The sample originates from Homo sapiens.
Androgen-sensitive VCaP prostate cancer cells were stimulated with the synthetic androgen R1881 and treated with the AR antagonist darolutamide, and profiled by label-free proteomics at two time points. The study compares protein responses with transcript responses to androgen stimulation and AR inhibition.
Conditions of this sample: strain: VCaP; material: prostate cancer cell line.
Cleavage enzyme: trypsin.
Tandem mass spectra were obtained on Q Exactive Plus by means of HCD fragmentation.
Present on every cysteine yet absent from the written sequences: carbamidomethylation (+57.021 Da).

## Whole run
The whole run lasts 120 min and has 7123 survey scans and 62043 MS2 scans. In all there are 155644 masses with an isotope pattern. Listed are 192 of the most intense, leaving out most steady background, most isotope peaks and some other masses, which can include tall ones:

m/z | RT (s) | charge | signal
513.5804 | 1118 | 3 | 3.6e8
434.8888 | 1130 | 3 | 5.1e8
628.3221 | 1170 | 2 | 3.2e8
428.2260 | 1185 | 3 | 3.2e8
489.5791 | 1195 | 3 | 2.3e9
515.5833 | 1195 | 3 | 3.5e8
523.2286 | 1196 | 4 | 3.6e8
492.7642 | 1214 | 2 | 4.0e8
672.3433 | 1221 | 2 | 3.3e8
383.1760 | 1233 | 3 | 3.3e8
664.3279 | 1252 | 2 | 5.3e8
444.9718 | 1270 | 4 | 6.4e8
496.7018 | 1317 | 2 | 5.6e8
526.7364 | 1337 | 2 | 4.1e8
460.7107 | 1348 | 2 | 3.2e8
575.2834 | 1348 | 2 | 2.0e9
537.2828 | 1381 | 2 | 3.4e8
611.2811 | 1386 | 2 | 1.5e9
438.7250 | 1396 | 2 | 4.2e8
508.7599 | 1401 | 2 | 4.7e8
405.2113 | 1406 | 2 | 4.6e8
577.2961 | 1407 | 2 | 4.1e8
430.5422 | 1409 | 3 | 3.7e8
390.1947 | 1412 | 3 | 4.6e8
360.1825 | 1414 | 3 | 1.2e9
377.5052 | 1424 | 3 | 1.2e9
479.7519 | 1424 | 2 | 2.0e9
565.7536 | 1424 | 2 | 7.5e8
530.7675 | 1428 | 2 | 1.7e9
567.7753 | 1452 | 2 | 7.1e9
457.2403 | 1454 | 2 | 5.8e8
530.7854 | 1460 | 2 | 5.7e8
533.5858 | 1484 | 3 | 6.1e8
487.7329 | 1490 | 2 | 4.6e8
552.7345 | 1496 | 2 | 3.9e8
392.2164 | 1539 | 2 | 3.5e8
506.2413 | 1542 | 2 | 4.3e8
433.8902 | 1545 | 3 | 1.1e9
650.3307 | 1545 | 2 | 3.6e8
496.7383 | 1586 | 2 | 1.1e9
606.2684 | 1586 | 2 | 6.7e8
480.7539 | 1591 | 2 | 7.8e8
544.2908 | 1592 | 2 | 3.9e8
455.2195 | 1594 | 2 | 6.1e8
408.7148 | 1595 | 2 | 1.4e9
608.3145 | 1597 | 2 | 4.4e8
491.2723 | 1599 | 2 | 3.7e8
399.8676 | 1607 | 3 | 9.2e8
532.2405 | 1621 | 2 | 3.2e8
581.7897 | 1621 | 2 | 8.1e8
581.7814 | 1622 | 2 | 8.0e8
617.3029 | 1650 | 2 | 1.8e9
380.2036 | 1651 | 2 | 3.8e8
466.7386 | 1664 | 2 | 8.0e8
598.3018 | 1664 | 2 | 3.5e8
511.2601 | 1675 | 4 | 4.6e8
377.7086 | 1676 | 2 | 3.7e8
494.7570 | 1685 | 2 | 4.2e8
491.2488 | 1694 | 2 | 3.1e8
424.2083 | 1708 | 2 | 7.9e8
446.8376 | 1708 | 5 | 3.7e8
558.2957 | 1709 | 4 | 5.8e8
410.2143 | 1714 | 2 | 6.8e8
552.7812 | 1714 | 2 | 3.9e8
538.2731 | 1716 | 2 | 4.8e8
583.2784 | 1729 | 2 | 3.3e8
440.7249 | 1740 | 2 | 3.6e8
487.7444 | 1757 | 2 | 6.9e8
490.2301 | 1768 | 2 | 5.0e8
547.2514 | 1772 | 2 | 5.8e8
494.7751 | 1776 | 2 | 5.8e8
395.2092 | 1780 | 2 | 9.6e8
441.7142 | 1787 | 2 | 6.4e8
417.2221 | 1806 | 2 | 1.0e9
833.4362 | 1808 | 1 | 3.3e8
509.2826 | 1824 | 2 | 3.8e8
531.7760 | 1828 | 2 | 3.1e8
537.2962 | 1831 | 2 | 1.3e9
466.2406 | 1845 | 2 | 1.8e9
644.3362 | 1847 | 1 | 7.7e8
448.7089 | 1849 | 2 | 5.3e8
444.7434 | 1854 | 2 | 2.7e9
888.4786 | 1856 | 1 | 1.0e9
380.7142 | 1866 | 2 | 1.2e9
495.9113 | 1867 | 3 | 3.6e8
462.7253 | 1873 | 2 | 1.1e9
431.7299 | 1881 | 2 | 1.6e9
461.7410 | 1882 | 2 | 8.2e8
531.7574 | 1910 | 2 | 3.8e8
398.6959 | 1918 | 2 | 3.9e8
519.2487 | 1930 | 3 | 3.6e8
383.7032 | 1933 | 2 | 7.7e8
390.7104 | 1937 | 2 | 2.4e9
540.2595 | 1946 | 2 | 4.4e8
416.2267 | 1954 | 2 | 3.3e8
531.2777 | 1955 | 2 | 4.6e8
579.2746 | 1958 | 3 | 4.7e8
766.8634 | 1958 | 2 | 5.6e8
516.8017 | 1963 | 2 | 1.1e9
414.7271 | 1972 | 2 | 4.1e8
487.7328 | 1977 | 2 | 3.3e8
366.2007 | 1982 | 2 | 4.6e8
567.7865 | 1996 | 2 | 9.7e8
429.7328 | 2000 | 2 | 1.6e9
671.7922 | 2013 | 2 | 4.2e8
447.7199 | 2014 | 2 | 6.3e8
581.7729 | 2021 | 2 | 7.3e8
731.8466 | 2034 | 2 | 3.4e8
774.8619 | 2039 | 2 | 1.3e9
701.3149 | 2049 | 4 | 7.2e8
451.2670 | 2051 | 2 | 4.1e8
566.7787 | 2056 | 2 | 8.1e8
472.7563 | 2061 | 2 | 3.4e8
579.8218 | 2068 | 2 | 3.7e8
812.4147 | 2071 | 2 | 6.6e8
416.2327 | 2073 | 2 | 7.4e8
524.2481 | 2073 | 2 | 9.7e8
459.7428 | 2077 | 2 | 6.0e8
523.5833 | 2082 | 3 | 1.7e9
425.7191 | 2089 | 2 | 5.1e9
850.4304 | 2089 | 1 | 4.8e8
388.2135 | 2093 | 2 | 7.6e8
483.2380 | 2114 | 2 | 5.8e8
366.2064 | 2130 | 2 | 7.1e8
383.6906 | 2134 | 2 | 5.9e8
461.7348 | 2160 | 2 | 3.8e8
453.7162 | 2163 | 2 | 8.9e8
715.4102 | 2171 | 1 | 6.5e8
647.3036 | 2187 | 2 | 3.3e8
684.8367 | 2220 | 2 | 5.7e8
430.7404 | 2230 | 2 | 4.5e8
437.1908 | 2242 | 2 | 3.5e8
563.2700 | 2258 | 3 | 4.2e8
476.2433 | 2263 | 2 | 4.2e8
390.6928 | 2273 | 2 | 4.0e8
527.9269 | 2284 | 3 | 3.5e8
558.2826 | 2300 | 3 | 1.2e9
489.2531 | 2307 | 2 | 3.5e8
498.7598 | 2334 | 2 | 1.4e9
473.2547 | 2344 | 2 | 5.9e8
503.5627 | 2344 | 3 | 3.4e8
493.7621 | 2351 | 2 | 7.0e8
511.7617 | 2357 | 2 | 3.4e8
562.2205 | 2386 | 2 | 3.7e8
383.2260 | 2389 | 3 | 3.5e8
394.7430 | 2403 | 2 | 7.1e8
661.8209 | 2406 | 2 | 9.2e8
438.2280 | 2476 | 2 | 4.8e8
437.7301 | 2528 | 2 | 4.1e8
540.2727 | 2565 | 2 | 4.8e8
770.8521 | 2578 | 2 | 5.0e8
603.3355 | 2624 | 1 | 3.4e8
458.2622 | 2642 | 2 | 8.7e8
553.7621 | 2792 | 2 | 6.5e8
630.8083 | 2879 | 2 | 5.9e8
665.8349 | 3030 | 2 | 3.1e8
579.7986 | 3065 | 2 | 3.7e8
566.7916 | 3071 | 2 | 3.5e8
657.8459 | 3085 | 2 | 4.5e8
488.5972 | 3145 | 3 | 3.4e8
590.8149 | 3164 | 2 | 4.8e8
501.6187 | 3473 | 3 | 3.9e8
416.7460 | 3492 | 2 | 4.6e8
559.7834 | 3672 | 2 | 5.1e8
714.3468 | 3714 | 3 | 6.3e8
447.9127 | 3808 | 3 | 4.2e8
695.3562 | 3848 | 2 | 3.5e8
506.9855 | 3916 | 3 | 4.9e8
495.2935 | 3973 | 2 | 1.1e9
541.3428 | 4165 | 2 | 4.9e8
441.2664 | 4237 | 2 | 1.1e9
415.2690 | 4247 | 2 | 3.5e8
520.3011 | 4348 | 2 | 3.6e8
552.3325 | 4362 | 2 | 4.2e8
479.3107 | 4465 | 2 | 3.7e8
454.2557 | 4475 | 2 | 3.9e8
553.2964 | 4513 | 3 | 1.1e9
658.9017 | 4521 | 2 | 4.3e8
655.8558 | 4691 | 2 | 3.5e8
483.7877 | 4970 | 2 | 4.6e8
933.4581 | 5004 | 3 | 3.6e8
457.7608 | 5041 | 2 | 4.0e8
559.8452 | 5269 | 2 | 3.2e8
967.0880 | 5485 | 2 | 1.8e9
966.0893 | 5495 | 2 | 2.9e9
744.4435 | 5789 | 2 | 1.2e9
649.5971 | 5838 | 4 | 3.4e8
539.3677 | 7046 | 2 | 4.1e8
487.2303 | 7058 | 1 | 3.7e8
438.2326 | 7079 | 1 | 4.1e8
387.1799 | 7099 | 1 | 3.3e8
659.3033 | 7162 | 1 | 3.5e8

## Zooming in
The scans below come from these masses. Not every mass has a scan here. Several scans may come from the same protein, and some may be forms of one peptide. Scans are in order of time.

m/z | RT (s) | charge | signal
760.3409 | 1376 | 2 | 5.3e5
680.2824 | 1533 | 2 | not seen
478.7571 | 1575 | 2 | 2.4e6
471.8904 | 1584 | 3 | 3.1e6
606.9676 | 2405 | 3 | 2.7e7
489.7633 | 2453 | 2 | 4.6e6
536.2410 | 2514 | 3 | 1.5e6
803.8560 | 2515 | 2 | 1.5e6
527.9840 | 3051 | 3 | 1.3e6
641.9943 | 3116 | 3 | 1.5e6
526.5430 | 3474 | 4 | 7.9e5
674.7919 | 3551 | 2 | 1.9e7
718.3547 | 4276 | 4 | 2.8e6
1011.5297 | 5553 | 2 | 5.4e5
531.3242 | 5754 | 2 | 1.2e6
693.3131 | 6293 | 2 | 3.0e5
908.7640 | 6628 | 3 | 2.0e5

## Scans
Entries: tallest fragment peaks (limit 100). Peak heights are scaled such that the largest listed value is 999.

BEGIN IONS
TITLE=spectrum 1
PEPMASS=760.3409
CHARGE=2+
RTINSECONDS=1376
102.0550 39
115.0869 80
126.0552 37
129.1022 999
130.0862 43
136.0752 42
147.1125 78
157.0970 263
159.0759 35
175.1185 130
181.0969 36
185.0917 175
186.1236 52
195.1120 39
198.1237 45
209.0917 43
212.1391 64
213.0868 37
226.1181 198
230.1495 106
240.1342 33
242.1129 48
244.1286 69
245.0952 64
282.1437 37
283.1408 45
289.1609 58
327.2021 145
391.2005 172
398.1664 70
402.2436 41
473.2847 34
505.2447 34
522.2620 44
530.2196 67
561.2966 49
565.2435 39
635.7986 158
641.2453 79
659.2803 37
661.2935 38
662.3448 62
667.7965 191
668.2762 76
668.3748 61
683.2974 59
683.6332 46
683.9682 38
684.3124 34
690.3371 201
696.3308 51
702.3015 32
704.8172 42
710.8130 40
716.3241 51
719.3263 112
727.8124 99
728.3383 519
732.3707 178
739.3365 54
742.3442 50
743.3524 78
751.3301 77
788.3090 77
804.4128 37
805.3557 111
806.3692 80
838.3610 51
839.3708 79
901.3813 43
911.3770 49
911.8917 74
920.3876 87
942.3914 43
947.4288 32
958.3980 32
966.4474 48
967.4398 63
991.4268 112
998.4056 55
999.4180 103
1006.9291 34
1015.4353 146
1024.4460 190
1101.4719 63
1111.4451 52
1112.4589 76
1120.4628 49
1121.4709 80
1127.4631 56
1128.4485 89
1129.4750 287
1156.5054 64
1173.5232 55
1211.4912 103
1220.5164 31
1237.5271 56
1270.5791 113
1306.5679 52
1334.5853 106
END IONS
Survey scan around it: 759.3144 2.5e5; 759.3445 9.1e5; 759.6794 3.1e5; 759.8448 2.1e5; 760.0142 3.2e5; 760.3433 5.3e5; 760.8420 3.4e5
Likeliest peptide: EREDEELNNPM[Oxidation]K (confidence 99%)
From: Splicing factor YJU2 (YJU2, Q9BW85)
Marked peaks:
y1-H2O: 129.1022
p-CH4SO++: 728.3383
b9: 1129.4750
y6: 732.3707
y3: 391.2005
b8: 1015.4353
y3-CH4SO: 327.2021
y2-CH4SO: 230.1495
b5-H2O: 641.2453
y1: 147.1125
b6: 788.3090
p-H2O++: 751.3301
b9-NH3: 1112.4589
b3-NH3: 398.1664
b4: 530.2196
y6-CH4SO: 668.3748
b8-NH3: 998.4056
b7: 901.3813
y1-NH3: 130.0862
a1: 102.0550
b9++: 565.2435
y4: 505.2447

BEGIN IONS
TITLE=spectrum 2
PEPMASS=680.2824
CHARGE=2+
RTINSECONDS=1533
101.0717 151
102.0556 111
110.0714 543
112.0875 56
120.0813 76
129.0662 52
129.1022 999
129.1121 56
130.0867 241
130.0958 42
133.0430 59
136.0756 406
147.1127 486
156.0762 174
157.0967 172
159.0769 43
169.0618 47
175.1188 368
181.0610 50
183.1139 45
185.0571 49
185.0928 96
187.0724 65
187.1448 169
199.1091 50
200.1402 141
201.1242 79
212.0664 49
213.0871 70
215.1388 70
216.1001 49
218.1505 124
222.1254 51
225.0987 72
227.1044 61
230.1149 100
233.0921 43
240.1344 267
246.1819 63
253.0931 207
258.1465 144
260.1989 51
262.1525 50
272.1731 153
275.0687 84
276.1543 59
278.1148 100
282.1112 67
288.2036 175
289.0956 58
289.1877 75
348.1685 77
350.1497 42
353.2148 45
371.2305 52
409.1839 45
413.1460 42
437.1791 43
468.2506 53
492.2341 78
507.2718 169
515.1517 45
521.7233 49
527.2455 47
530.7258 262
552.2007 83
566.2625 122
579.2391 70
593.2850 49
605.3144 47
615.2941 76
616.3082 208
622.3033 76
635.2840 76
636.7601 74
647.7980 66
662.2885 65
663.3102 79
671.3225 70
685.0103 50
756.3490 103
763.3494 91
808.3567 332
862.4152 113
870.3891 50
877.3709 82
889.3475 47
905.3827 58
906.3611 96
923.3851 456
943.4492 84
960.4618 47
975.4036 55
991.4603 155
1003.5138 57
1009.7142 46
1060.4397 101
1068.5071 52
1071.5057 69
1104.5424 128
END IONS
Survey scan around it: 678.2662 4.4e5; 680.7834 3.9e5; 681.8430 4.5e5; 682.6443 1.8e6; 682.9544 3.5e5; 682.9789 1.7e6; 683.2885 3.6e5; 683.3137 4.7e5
Likeliest peptide: SPDHN[Deamidated]GEDNFAR (confidence 99%)
From: Tyrosine-protein phosphatase non-receptor type 12 (PTPN12, Q05209)
Marked peaks:
Imm-H: 110.0714
y8: 923.3851
y1: 175.1188
y7: 808.3567
y9++: 530.7258
a2: 157.0967
y4: 507.2718
Imm-E: 102.0556
y9: 1060.4397
y8-NH3: 906.3611
b2: 185.0928
b5: 552.2007
y5: 622.3033
Imm-F: 120.0813
y11++: 636.7601
y10-H2O++: 579.2391
b3-H2O: 282.1112
y8-H2O: 905.3827
Imm-R-NH3: 112.0875
Imm-R: 129.1121
y9-H2O++: 521.7233
a4: 409.1839
b4: 437.1791

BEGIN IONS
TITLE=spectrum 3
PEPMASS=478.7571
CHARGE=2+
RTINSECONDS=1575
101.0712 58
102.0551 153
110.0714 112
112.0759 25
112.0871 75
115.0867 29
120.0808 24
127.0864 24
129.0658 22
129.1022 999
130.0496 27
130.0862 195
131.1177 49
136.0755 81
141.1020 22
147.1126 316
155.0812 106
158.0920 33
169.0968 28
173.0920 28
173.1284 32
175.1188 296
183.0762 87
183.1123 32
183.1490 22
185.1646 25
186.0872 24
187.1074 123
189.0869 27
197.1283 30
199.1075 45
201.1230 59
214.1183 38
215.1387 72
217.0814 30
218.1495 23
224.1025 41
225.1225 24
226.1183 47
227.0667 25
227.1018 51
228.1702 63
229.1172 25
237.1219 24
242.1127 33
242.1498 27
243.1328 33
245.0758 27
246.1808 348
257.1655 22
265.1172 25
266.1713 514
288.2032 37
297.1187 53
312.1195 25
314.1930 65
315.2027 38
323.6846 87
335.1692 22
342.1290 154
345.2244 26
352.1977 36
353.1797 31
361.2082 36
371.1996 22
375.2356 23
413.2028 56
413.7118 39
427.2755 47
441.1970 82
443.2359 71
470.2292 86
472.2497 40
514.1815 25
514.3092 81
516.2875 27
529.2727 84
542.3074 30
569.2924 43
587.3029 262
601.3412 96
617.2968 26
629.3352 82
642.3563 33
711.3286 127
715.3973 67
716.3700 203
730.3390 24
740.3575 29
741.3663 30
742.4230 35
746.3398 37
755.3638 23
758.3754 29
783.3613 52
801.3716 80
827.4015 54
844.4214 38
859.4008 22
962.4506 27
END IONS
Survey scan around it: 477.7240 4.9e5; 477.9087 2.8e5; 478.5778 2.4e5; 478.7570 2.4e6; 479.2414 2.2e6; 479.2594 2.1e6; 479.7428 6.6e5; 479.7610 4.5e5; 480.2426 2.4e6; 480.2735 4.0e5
Likeliest peptide: [Formyl]-NVKPEDVK (confidence 85%); alternatively anything else (confidence 15%)
From: Mitochondrial-processing peptidase subunit alpha (PMPCA, Q10713)
Marked peaks:
y1-H2O: 129.1022
y2: 246.1808
y1: 147.1126
y5: 587.3029
y1-NH3: 130.0862
internal-PED: 342.1290
Imm-E: 102.0551
b6: 711.3286
internal-PEDV: 441.1970
y6: 715.3973
y2-H2O: 228.1702
y5-H2O: 569.2924
b2-H2O: 224.1025
a2: 214.1183
b3-H2O: 352.1977
y3: 361.2082
b2: 242.1127
b3-NH3: 353.1797

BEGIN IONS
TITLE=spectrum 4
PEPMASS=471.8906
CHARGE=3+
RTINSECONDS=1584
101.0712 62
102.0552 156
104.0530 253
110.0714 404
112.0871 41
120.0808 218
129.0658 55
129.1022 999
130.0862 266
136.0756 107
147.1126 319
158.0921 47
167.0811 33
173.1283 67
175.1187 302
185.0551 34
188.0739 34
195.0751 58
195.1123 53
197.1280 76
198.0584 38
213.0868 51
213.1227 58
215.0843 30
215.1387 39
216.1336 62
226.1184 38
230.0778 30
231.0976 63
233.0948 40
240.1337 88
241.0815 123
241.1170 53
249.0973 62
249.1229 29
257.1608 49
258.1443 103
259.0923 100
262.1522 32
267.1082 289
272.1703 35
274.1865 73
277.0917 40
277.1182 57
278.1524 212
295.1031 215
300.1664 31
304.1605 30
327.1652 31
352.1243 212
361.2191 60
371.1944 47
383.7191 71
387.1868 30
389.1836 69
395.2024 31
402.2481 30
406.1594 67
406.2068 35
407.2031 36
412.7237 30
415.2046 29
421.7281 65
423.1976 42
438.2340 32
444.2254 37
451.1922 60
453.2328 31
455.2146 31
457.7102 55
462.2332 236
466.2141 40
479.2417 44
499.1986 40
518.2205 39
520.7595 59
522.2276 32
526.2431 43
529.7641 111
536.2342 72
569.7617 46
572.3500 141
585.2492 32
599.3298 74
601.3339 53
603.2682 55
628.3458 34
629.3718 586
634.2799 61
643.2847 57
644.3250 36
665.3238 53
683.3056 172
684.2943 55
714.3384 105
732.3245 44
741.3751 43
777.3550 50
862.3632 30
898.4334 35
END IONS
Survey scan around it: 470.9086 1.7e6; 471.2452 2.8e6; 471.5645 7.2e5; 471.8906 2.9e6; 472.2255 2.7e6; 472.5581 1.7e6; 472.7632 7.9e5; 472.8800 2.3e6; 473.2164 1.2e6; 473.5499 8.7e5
Likeliest peptide: KEEESKFEEMK (confidence 99%)
From: Nucleobindin-2 (NUCB2, P80303)
Marked peaks:
y1-H2O: 129.1022
y1: 147.1126
y1-NH3: 130.0862
Imm-M: 104.0530
Imm-F: 120.0808
y2: 278.1524
y5: 683.3056
Imm-E: 102.0552
b6-NH3: 714.3384
b2: 258.1443
b2-H2O: 240.1337
y4: 536.2342
y3-H2O: 389.1836
internal-FEE: 406.1594
b10++: 634.2799
y10++: 643.2847
b5: 603.2682
b2-NH3: 241.1170
y9-H2O++: 569.7617
p-NH3+++: 466.2141
b4-NH3: 499.1986
y7: 898.4334
y6++: 406.2068
b5-H2O: 585.2492
b3: 387.1868

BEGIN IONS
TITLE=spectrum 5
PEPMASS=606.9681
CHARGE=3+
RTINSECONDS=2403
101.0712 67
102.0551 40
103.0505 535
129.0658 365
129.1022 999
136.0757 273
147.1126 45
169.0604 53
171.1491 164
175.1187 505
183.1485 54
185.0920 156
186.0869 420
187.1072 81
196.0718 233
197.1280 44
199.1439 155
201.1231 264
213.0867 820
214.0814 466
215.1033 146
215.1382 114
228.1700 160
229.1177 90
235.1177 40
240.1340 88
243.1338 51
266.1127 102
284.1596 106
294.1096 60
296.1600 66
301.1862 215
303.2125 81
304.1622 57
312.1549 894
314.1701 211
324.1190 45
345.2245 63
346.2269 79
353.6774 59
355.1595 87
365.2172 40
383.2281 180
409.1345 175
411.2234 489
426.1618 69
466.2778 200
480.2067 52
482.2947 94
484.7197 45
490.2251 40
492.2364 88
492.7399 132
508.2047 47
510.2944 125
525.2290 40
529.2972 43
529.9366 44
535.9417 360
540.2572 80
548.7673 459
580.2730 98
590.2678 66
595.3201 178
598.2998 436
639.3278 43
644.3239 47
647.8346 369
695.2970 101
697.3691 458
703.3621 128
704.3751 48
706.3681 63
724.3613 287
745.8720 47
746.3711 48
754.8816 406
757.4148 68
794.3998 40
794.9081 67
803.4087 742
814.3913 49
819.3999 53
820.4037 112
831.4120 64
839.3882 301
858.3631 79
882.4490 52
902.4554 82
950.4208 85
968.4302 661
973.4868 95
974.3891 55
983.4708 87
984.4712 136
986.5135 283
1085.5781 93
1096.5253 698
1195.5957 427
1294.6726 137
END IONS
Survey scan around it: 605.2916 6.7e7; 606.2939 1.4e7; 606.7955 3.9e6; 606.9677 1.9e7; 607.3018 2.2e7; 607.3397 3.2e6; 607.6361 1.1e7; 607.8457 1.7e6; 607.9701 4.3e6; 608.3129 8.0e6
Likeliest peptide: [Formyl]-GQPDVVVKEDEEYKR (confidence 30%); alternatively anything else (confidence 70%)
From: Acetyl-CoA acetyltransferase, mitochondrial (ACAT1, P24752), if the peptide is right
Marked peaks:
internal-PDV: 312.1549
internal-PD: 213.0867
y13++: 803.4087
y8: 1096.5253
y7: 968.4302
y1: 175.1187
internal-PDVV: 411.2234
b2: 214.0814
y8++: 548.7673
y11++: 697.3691
y9++: 598.2998
y9: 1195.5957
a2: 186.0869
y12++: 754.8816
y10++: 647.8346
y13+++: 535.9417
y6: 839.3882
y5: 724.3613
Imm-Y: 136.0757
b2-H2O: 196.0718
internal-DVV: 314.1701
y3: 466.2778
y4: 595.3201
b4-NH3: 409.1345
internal-VV-CO: 171.1491
internal-VK: 228.1700
internal-PD-CO: 185.0920
internal-VV: 199.1439
internal-DV: 215.1033
y10: 1294.6726
internal-PDVVV: 510.2944
y7-H2O: 950.4208
y2: 303.2125
internal-DV-CO: 187.1072
y8-NH3++: 540.2572
b4: 426.1618
Imm-Q: 101.0712
y13-H2O++ isotope: 794.9081
b3-NH3: 294.1096
y5-H2O++: 353.6774
y12-NH3++: 746.3711
b5-NH3: 508.2047
y12-H2O++: 745.8720
y7++: 484.7197
y10-NH3++: 639.3278
y13-H2O++: 794.3998
b5: 525.2290
Imm-E: 102.0551

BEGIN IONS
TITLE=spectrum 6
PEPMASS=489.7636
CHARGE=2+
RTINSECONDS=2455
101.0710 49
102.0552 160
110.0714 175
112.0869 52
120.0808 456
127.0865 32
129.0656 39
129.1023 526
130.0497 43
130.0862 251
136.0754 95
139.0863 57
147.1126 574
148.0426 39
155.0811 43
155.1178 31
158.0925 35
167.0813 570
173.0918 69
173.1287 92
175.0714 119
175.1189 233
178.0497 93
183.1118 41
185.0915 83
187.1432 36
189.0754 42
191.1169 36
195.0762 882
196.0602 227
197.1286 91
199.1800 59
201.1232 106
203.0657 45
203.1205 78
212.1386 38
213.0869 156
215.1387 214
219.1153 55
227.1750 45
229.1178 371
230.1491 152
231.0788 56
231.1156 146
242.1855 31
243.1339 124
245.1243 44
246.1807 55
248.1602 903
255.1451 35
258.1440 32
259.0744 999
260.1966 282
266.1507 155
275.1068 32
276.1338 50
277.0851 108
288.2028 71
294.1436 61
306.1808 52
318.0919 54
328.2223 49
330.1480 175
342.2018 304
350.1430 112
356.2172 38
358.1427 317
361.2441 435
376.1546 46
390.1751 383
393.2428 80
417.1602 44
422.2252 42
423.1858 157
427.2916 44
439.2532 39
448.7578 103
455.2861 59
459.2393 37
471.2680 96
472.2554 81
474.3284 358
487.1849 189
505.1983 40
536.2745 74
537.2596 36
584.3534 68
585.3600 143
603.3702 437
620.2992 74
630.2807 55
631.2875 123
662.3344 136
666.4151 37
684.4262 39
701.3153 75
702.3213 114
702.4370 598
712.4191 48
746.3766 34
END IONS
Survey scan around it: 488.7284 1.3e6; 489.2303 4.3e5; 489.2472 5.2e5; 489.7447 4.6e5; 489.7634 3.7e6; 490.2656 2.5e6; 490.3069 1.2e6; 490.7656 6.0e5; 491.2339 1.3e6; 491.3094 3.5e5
Likeliest peptide: EM[Oxidation]VEIITK (confidence 99%)
From: Mitochondrial-processing peptidase subunit alpha (PMPCA, Q10713)
Marked peaks:
b2-H2O: 259.0744
y2: 248.1602
y6: 702.4370
y1: 147.1126
y1-H2O: 129.1023
y5: 603.3702
y3: 361.2441
y4: 474.3284
b3-H2O: 358.1427
internal-VEI: 342.2018
y1-NH3: 130.0862
b4-H2O: 487.1849
a1: 102.0552
b2-CH4SO: 213.0869
y2-H2O: 230.1491
y5-H2O: 585.3600
b2: 277.0851
internal-VEII: 455.2861
internal-IIT: 328.2223
b3: 376.1546
b4: 505.1983
y6-H2O: 684.4262
internal-EII: 356.2172

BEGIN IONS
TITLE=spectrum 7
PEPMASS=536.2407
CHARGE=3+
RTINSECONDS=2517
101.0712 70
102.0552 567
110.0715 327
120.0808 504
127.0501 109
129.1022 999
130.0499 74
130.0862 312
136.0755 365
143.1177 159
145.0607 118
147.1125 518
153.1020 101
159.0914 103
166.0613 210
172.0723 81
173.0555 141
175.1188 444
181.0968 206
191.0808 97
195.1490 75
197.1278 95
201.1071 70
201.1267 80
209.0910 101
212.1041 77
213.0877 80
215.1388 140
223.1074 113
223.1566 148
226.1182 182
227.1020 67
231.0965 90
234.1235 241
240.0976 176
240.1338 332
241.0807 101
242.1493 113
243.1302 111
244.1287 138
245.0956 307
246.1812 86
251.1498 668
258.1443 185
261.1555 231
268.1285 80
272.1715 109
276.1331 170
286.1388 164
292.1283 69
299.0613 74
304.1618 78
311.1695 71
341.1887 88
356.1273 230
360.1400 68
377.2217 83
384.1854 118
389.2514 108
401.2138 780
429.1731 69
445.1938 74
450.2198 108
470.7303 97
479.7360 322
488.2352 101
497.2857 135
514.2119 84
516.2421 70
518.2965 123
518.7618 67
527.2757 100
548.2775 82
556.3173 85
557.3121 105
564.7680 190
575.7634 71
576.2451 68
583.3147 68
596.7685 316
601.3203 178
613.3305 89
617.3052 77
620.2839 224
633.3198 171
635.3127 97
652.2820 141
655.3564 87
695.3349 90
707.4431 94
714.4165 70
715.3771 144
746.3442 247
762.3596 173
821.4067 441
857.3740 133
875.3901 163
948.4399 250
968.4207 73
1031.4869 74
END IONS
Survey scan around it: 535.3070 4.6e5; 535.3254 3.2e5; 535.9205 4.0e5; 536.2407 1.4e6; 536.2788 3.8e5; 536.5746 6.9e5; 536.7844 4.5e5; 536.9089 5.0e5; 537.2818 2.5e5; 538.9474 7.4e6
Likeliest peptide: DGIEPM[Oxidation]WEDEKNK (confidence 99%)
From: Eukaryotic translation initiation factor 4E (EIF4E, P06730)
Marked peaks:
y1-H2O: 129.1022
Imm-E: 102.0552
y1: 147.1125
y9++: 596.7685
y1-NH3: 130.0862
y7: 948.4399
y12++: 746.3442
y2: 261.1555
y9-CH4SO++: 564.7680
a3: 258.1443
y6: 762.3596
y5: 633.3198
b3: 286.1388
b2: 173.0555
y10-H2O++: 652.2820
y2-NH3: 244.1287
y4: 518.2965
a2: 145.0607
y3: 389.2514
Imm-W: 159.0914
b3-H2O: 268.1285

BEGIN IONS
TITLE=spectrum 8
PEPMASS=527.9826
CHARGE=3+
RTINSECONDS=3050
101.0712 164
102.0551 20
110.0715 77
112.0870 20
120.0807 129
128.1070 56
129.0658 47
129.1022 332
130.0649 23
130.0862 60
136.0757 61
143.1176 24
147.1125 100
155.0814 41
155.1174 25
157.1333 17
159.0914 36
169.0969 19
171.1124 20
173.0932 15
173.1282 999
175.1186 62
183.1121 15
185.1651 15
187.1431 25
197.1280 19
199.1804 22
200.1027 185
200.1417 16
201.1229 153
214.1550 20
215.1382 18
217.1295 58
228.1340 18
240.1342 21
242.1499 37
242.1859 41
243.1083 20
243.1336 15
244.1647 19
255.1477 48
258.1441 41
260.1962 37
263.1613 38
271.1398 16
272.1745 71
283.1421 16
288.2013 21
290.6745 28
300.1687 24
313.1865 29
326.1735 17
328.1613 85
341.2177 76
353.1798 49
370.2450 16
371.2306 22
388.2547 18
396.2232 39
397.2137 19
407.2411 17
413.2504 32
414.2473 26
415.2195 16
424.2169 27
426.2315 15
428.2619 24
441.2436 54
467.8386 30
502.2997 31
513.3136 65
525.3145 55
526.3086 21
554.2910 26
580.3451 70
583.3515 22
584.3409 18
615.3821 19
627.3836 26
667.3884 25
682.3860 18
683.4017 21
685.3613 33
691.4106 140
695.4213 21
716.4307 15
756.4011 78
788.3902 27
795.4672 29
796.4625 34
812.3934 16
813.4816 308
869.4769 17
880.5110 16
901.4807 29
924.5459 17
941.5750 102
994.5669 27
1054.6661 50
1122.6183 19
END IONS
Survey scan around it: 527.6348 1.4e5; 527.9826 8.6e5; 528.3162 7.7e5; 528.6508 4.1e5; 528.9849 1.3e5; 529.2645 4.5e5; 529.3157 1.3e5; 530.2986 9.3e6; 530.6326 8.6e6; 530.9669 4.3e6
Likeliest peptide: TVGAAQLKPTLNQLK (confidence 99%)
From: Serine/threonine-protein kinase WNK2 (WNK2, Q9Y3S1)
Marked peaks:
a2: 173.1282
y1-H2O: 129.1022
y7: 813.4816
internal-AQ: 200.1027
Imm-Q: 101.0712
b2: 201.1229
y13++: 691.4106
y8: 941.5750
y1: 147.1125
internal-GAAQ: 328.1613
y1-NH3: 130.0862
y9: 1054.6661
internal-GA: 129.0658
y2-H2O: 242.1859
b3: 258.1441
y2: 260.1962
internal-QL: 242.1499
y7-NH3: 796.4625
y4: 502.2997
y7-H2O: 795.4672
internal-AQL: 313.1865
internal-PTLNQ: 554.2910
y11++: 627.3836
internal-TL-CO: 187.1431
y3-NH3: 371.2306
y10-NH3++: 583.3515
b3-H2O: 240.1342
internal-QL-CO: 214.1550
internal-NQ: 243.1083
internal-TL-H2O: 197.1280
y5: 615.3821
internal-TL: 215.1382
internal-LN: 228.1340
y3: 388.2547
y7++: 407.2411
y8-NH3: 924.5459
y3-H2O: 370.2450
internal-AAQ: 271.1398
internal-PTLN: 426.2315
y6: 716.4307
b2-H2O: 183.1121
Probably co-isolated: KPM[Oxidation]SLASGLVPAAPPK/3 at m/z 527.30, with y2 244.1647, y3 341.2177, y6 580.3451, b8 788.3902, b9 901.4807

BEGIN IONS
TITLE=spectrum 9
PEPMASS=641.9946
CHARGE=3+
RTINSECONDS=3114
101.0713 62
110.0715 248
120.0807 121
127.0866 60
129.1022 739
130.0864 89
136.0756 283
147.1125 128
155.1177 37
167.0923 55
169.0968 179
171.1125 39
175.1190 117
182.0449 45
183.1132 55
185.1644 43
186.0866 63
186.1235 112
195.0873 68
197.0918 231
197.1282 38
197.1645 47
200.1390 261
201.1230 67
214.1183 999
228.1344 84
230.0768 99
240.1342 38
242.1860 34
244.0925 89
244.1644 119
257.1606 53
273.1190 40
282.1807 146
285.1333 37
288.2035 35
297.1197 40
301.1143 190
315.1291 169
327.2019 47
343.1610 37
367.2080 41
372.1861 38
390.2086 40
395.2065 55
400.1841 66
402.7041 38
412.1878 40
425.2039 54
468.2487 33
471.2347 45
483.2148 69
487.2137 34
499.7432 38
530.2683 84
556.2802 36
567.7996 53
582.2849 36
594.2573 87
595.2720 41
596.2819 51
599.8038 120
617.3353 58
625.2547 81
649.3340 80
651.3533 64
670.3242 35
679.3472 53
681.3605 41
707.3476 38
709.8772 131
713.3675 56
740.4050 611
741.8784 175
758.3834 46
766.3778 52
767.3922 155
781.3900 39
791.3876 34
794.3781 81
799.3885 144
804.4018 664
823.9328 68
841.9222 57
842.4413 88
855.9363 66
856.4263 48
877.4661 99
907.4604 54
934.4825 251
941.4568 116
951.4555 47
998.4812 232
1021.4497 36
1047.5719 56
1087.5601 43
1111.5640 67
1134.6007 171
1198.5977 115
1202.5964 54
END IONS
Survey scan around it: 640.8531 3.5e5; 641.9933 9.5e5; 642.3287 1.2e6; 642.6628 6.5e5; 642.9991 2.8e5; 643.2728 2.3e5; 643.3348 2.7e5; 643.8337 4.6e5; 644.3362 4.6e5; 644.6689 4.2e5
Likeliest peptide: VNIN[Deamidated]GGAVSLGHPIGM[Oxidation]SGAR (confidence 99%)
From: Acetyl-CoA acetyltransferase, mitochondrial (ACAT1, P24752)
Marked peaks:
b2: 214.1183
y8: 804.4018
y8-CH4SO: 740.4050
y10-CH4SO: 934.4825
Imm-H: 110.0715
y10: 998.4812
b2-NH3: 197.0918
internal-N[Deamidated]GGA: 301.1143
y16++: 741.8784
y12-CH4SO: 1134.6007
y17-CH4SO++: 767.3922
y17++: 799.3885
y16-CH4SO++: 709.8772
y12++: 599.8038
y1: 175.1190
y9: 941.4568
y12: 1198.5977
a2: 186.1235
y9-CH4SO: 877.4661
internal-N[Deamidated]GG: 230.0768
y6: 594.2573
internal-GAV: 228.1344
y6-CH4SO: 530.2683
y13++: 649.3340
y18-CH4SO++: 823.9328
y11: 1111.5640
internal-NIN[Deamidated]G: 400.1841
y18++: 855.9363
internal-GGA: 186.0866
y13-CH4SO++: 617.3353
y11-CH4SO: 1047.5719
y15++: 713.3675
b4-NH3: 425.2039
y12-CH4SO++: 567.7996
b3: 327.2019
y9++: 471.2347
y4: 390.2086
y8++: 402.7041
y10++: 499.7432
y7: 707.3476
internal-NIN[Deamidated]: 343.1610

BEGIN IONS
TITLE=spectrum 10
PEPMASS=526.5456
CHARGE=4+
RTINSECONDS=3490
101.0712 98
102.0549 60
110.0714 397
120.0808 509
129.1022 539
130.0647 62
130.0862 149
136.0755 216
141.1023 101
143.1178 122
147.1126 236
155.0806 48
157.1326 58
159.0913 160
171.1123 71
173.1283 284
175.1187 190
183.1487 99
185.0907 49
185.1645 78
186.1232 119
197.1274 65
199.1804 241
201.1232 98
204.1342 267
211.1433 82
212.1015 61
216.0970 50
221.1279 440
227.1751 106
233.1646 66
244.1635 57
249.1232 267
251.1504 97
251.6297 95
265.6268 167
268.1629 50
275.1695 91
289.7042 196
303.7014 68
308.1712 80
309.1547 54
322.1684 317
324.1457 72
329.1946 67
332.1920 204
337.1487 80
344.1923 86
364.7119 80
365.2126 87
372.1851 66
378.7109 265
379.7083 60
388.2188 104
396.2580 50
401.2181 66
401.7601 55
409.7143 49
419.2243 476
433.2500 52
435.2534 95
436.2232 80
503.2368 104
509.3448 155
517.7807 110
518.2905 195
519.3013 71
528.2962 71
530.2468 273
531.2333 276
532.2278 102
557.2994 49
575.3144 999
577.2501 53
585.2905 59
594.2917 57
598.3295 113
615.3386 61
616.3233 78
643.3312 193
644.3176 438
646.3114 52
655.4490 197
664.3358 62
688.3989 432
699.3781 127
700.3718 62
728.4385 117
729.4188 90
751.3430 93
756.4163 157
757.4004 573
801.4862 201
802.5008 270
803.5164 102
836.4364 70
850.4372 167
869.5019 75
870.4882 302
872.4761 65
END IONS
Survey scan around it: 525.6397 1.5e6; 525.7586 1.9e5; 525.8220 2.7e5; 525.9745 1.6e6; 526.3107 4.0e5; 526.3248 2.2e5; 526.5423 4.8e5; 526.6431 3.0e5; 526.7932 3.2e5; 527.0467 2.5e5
Likeliest peptide: LGKPLPPNVGFFHTAPPTGR (confidence 90%)
From: Serine/threonine-protein kinase WNK2 (WNK2, Q9Y3S1)
Marked peaks:
Imm-F: 120.0808
Imm-H: 110.0714
y1: 175.1187
b5: 509.3448
y7: 699.3781
a2: 143.1178
y6: 598.3295
b3-H2O++: 141.1023
b2: 171.1123
y8: 836.4364
b6++: 303.7014
y11-H2O++: 585.2905
b4: 396.2580
y8-H2O++: 409.7143
Probably co-isolated: QPQGHLLLIGVSGAGK/3 at m/z 525.64, with y1 147.1126, y2 204.1342, y3 275.1695, y4 332.1920, y5 419.2243, y6 518.2905, y7 575.3144, y8 688.3989, y9 801.4862

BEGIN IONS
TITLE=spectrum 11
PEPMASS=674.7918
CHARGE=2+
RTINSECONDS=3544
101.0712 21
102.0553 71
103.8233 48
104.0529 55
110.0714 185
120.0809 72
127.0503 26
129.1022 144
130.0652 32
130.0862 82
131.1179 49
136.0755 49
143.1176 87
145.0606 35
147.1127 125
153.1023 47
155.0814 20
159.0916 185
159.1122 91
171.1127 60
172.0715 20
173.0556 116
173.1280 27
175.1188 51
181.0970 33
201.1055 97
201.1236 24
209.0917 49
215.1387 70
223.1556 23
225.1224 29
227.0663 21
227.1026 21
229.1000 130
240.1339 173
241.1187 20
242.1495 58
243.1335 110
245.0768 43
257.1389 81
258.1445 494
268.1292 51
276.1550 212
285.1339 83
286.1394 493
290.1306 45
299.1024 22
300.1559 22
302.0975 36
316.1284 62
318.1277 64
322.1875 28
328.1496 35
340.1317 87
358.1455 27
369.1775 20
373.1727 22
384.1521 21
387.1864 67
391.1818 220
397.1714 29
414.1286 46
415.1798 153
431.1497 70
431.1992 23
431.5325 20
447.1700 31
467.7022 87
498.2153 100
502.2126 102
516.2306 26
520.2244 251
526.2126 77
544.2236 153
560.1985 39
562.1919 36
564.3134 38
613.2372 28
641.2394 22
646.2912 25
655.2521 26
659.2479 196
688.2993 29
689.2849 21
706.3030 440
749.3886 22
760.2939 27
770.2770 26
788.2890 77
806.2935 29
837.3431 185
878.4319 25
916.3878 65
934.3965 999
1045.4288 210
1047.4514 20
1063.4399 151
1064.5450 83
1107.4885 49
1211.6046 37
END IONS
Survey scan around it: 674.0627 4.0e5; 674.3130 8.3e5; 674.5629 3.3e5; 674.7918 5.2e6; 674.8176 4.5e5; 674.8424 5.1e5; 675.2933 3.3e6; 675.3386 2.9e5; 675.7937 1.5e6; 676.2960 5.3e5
Relative to scan 7, the neutral mass is about 258.13 Da lighter. The peaks in common include that scan's b2, b3 and y1. Moved by the same mass, divided by the ion's charge: that scan's y9++ to 467.7022 (y7++ here).
Likeliest peptide: DGIEPMWEDEK (confidence 99%)
From: Eukaryotic translation initiation factor 4E (EIF4E, P06730)
Marked peaks:
y7: 934.3965
a3: 258.1445
b3: 286.1394
y5: 706.3030
y4: 520.2244
y3: 391.1818
y2: 276.1550
y8-H2O: 1045.4288
internal-PMWED: 659.2479
y6: 837.3431
Imm-W: 159.0916
internal-EPMW: 544.2236
b4: 415.1798
y8: 1063.4399
y1-H2O: 129.1022
internal-PM: 229.1000
y1: 147.1127
b2: 173.0556
internal-IE: 243.1335
y4-H2O: 502.2126
internal-PM-CO: 201.1055
y7++: 467.7022
internal-EPM-H2O: 340.1317
internal-GI-CO: 143.1176
y1-NH3: 130.0862
internal-PMWEDE: 788.2890
Imm-E: 102.0553
internal-IE-CO: 215.1387
a4: 387.1864
y7-H2O: 916.3878
internal-MW: 318.1277
internal-WE: 316.1284
internal-GI: 171.1127
Imm-M: 104.0529
b3-H2O: 268.1292
internal-EP-H2O: 209.0917
internal-MW-CO: 290.1306
internal-ED: 245.0768
internal-WEDE: 560.1985
internal-MWED: 562.1919
a2: 145.0606
internal-MWE: 447.1700
internal-IE-H2O: 225.1224
y5-H2O: 688.2993
b4-H2O: 397.1714
internal-EPM: 358.1455
internal-GIE: 300.1559
y3-H2O: 373.1727
internal-EP: 227.1026
internal-ED-H2O: 227.0663
Probably co-isolated: HFSVEGQLEFR/2 at m/z 674.84, with y1 175.1188, b2 285.1339, y2 322.1875, y4 564.3134, y6 749.3886, y7 878.4319, y10 1211.6046

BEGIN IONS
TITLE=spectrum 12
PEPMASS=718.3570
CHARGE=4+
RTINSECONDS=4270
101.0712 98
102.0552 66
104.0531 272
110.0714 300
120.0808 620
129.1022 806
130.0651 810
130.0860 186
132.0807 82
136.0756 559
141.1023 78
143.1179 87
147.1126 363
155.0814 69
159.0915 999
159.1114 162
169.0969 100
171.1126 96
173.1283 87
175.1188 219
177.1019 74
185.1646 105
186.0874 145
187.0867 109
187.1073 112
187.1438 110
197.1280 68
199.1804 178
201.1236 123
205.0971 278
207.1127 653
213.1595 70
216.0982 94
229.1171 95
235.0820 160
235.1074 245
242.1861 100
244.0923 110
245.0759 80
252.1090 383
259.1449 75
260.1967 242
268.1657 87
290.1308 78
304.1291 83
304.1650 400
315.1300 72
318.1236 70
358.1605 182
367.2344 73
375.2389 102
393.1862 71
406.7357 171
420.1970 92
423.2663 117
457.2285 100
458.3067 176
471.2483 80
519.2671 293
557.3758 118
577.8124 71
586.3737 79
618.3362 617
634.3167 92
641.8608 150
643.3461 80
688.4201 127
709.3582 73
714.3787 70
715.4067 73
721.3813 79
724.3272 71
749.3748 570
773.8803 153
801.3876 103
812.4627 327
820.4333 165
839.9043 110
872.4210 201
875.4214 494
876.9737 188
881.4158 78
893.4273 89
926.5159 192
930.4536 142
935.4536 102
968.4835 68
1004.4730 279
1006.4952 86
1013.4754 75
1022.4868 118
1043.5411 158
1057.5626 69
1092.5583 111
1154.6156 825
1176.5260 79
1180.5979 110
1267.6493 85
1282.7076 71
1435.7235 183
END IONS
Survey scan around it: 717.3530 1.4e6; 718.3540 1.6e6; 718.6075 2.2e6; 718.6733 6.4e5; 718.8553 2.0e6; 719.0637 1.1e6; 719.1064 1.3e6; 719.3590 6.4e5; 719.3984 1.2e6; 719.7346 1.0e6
Likeliest peptide: NHPAVVMWSVANEPASHLESAGYYLK (confidence 99%)
From: Beta-glucuronidase (GUSB, P08236)
Marked peaks:
Imm-W: 159.0915
y1-H2O: 129.1022
b6: 618.3362
b7: 749.3748
Imm-Y: 136.0756
y16++: 875.4214
b2: 252.1090
y1: 147.1126
Imm-H: 110.0714
b5: 519.2671
b9-H2O: 1004.4730
Imm-M: 104.0531
y2: 260.1967
y1-NH3: 130.0860
y13: 1435.7235
b2-NH3: 235.0820
y9: 1043.5411
y14-H2O++: 773.8803
y8: 930.4536
b9: 1022.4868
y3: 423.2663
y15++: 839.9043
y10: 1180.5979
b8: 935.4536
y2-H2O: 242.1861
internal-SAG: 216.0982
y11++: 634.3167
b4: 420.1970
internal-PAV: 268.1657
y5: 643.3461
a7: 721.3813
internal-PAVV: 367.2344
y13-H2O++: 709.3582
internal-ANE: 315.1300
internal-PASH: 393.1862
y6: 714.3787
y18++: 968.4835
Imm-E: 102.0552

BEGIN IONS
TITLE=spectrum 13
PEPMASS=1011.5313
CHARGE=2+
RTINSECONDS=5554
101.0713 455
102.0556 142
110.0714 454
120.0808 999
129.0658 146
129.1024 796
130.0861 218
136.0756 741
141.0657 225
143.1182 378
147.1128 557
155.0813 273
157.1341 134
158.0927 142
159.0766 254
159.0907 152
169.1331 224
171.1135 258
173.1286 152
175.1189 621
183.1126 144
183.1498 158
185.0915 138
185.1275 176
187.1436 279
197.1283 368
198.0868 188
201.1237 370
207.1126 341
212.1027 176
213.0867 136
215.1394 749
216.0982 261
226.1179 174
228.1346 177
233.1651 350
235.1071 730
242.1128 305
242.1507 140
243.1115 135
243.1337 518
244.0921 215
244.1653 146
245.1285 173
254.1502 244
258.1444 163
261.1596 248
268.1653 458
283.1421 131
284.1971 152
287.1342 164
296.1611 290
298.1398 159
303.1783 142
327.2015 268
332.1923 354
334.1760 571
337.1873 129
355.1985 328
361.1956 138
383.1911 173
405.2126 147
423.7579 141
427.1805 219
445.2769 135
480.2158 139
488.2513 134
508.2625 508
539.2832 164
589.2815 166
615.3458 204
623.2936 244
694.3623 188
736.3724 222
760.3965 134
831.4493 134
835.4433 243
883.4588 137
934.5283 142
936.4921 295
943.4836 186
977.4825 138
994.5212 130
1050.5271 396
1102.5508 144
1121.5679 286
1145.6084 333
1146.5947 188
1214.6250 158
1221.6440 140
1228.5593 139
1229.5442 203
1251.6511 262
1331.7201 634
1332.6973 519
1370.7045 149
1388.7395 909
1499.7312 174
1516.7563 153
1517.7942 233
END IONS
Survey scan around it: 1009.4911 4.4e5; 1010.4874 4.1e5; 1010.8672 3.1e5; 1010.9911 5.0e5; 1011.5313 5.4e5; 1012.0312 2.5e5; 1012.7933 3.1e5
Likeliest peptide: AYVATQGPLANTVIDFWR (confidence 99%)
From: Tyrosine-protein phosphatase non-receptor type 12 (PTPN12, Q05209)
Marked peaks:
Imm-F: 120.0808
y12: 1388.7395
Imm-Y: 136.0756
b2: 235.1071
y11: 1331.7201
y1: 175.1189
b3: 334.1760
y3: 508.2625
internal-GPL: 268.1653
Imm-Q: 101.0713
y8: 1050.5271
a2: 207.1126
y7: 936.4921
y9: 1121.5679
y4: 623.2936
y6: 835.4433
y5: 736.3724
internal-TQG: 287.1342
Imm-W: 159.0907
y12-H2O: 1370.7045
b4: 405.2126
y1-NH3: 158.0927
y2: 361.1956
b9-H2O: 883.4588
b5-H2O: 488.2513
internal-QGP: 283.1421

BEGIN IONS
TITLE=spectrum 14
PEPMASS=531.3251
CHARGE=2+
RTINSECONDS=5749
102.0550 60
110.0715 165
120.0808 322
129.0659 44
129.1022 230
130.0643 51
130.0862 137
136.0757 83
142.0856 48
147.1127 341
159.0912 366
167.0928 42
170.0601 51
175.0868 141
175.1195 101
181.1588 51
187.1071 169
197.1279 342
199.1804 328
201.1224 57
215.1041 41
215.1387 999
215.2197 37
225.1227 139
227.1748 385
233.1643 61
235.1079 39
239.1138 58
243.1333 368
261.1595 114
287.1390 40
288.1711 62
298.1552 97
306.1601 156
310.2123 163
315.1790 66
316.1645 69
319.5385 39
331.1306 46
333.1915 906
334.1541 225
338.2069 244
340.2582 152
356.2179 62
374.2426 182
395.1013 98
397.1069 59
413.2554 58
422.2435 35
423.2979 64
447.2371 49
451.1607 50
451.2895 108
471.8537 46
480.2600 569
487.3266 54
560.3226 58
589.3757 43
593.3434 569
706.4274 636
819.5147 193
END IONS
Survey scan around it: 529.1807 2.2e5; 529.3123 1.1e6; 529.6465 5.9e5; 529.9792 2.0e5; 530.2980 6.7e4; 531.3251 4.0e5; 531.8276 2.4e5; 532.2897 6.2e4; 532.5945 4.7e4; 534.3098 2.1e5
Likeliest peptide: ELILLFWK (confidence 99%)
From: Epithelial splicing regulatory protein 1 (ESRP1, Q6NXG1)
Marked peaks:
a2: 215.1387
y2: 333.1915
y5: 706.4274
y4: 593.3434
y3: 480.2600
internal-LI: 227.1748
b2: 243.1333
Imm-W: 159.0912
y1: 147.1127
internal-LI-CO: 199.1804
Imm-F: 120.0808
b3-H2O: 338.2069
y1-H2O: 129.1022
internal-FW: 334.1541
y6: 819.5147
internal-LLF: 374.2426
internal-FW-CO: 306.1601
internal-LIL: 340.2582
b2-H2O: 225.1227
y1-NH3: 130.0862
internal-LF: 261.1595
b4-H2O: 451.2895
y2-NH3: 316.1645
y2-H2O: 315.1790
b3: 356.2179
internal-LF-CO: 233.1643
a1: 102.0550
internal-LLFW: 560.3226
internal-ILLF: 487.3266
internal-LFW: 447.2371

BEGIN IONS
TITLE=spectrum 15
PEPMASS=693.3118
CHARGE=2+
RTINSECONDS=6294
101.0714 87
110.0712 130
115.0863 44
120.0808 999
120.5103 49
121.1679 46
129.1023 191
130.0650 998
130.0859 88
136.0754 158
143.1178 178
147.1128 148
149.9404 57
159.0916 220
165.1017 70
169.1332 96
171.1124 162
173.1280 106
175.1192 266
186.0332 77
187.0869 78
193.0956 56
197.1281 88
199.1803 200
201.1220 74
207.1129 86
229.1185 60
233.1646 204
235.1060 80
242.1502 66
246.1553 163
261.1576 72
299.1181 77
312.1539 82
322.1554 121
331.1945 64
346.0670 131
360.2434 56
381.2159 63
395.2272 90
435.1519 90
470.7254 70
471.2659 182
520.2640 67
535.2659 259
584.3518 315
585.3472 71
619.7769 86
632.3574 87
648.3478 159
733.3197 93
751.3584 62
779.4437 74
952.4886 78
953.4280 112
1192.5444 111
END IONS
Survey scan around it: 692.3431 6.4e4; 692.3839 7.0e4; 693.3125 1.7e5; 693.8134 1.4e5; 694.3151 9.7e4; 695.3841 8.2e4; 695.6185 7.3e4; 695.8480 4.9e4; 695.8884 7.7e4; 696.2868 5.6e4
Likeliest peptide: unassigned

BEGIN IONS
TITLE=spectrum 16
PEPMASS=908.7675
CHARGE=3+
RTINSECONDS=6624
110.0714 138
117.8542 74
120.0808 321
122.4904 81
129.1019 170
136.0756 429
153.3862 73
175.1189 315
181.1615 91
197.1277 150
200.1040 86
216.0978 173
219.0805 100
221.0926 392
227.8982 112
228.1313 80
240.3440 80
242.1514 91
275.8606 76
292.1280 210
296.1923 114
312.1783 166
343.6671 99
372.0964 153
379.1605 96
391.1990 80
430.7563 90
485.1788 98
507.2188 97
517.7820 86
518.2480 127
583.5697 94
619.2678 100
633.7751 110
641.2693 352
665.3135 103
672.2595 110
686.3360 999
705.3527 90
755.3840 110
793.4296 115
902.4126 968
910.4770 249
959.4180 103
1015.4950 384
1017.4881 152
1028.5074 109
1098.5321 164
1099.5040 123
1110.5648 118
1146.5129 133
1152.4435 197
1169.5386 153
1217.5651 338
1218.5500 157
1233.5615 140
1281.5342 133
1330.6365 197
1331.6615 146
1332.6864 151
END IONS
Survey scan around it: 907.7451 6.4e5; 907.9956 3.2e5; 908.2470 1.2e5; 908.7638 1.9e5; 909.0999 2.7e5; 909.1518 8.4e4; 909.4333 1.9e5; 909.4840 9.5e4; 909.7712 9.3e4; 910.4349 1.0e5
Likeliest peptide: YGASQVEDM[Oxidation]GNIILAMISEPYNHR (confidence 95%)
From: Epithelial splicing regulatory protein 1 (ESRP1, Q6NXG1)
Marked peaks:
y5: 686.3360
y7: 902.4126
Imm-Y: 136.0756
b2: 221.0926
y8: 1015.4950
y10: 1217.5651
y1: 175.1189
b3: 292.1280
y11: 1330.6365
internal-SQ: 216.0978
y2: 312.1783
Imm-H: 110.0714
b12: 1281.5342
y5++: 343.6671
b5: 507.2188
b4: 379.1605

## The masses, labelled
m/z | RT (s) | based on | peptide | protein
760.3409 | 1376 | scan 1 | EREDEELNNPM[Oxidation]K | YJU2
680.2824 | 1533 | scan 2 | SPDHN[Deamidated]GEDNFAR | PTPN12
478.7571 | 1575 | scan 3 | [Formyl]-NVKPEDVK | PMPCA
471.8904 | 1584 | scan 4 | KEEESKFEEMK | NUCB2
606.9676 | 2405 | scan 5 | [Formyl]-GQPDVVVKEDEEYKR (only a guess) | ACAT1, if the peptide is right
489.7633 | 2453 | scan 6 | EM[Oxidation]VEIITK | PMPCA
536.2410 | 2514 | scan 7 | DGIEPM[Oxidation]WEDEKNK | EIF4E
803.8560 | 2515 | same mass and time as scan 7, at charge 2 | DGIEPM[Oxidation]WEDEKNK | EIF4E
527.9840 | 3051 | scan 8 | TVGAAQLKPTLNQLK | WNK2
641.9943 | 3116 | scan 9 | VNIN[Deamidated]GGAVSLGHPIGM[Oxidation]SGAR | ACAT1
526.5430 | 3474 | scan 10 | LGKPLPPNVGFFHTAPPTGR | WNK2
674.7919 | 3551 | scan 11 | DGIEPMWEDEK | EIF4E
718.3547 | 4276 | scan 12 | NHPAVVMWSVANEPASHLESAGYYLK | GUSB
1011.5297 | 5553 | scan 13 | AYVATQGPLANTVIDFWR | PTPN12
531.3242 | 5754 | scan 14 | ELILLFWK | ESRP1
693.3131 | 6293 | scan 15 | unlabelled | -
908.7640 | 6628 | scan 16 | YGASQVEDM[Oxidation]GNIILAMISEPYNHR | ESRP1

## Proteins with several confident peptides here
- Scans 2 and 13: 2 peptides of Tyrosine-protein phosphatase non-receptor type 12 (PTPN12, Q05209). These scans cover residues 19-30 and 102-119 of its 780 residues.
- Scans 3 and 6: 2 peptides of Mitochondrial-processing peptidase subunit alpha (PMPCA, Q10713). These scans cover residues 403-410 and 471-478 of its 525 residues.
- Scans 7 and 11: 2 peptides of Eukaryotic translation initiation factor 4E (EIF4E, P06730). These scans cover residues 96-108 of its 217 residues.
- Scans 8 and 10: 2 peptides of Serine/threonine-protein kinase WNK2 (WNK2, Q9Y3S1). These scans cover residues 1963-1982 and 2173-2187 of its 2297 residues.
- Scans 14 and 16: 2 peptides of Epithelial splicing regulatory protein 1 (ESRP1, Q6NXG1). These scans cover residues 29-36 and 176-199 of its 681 residues.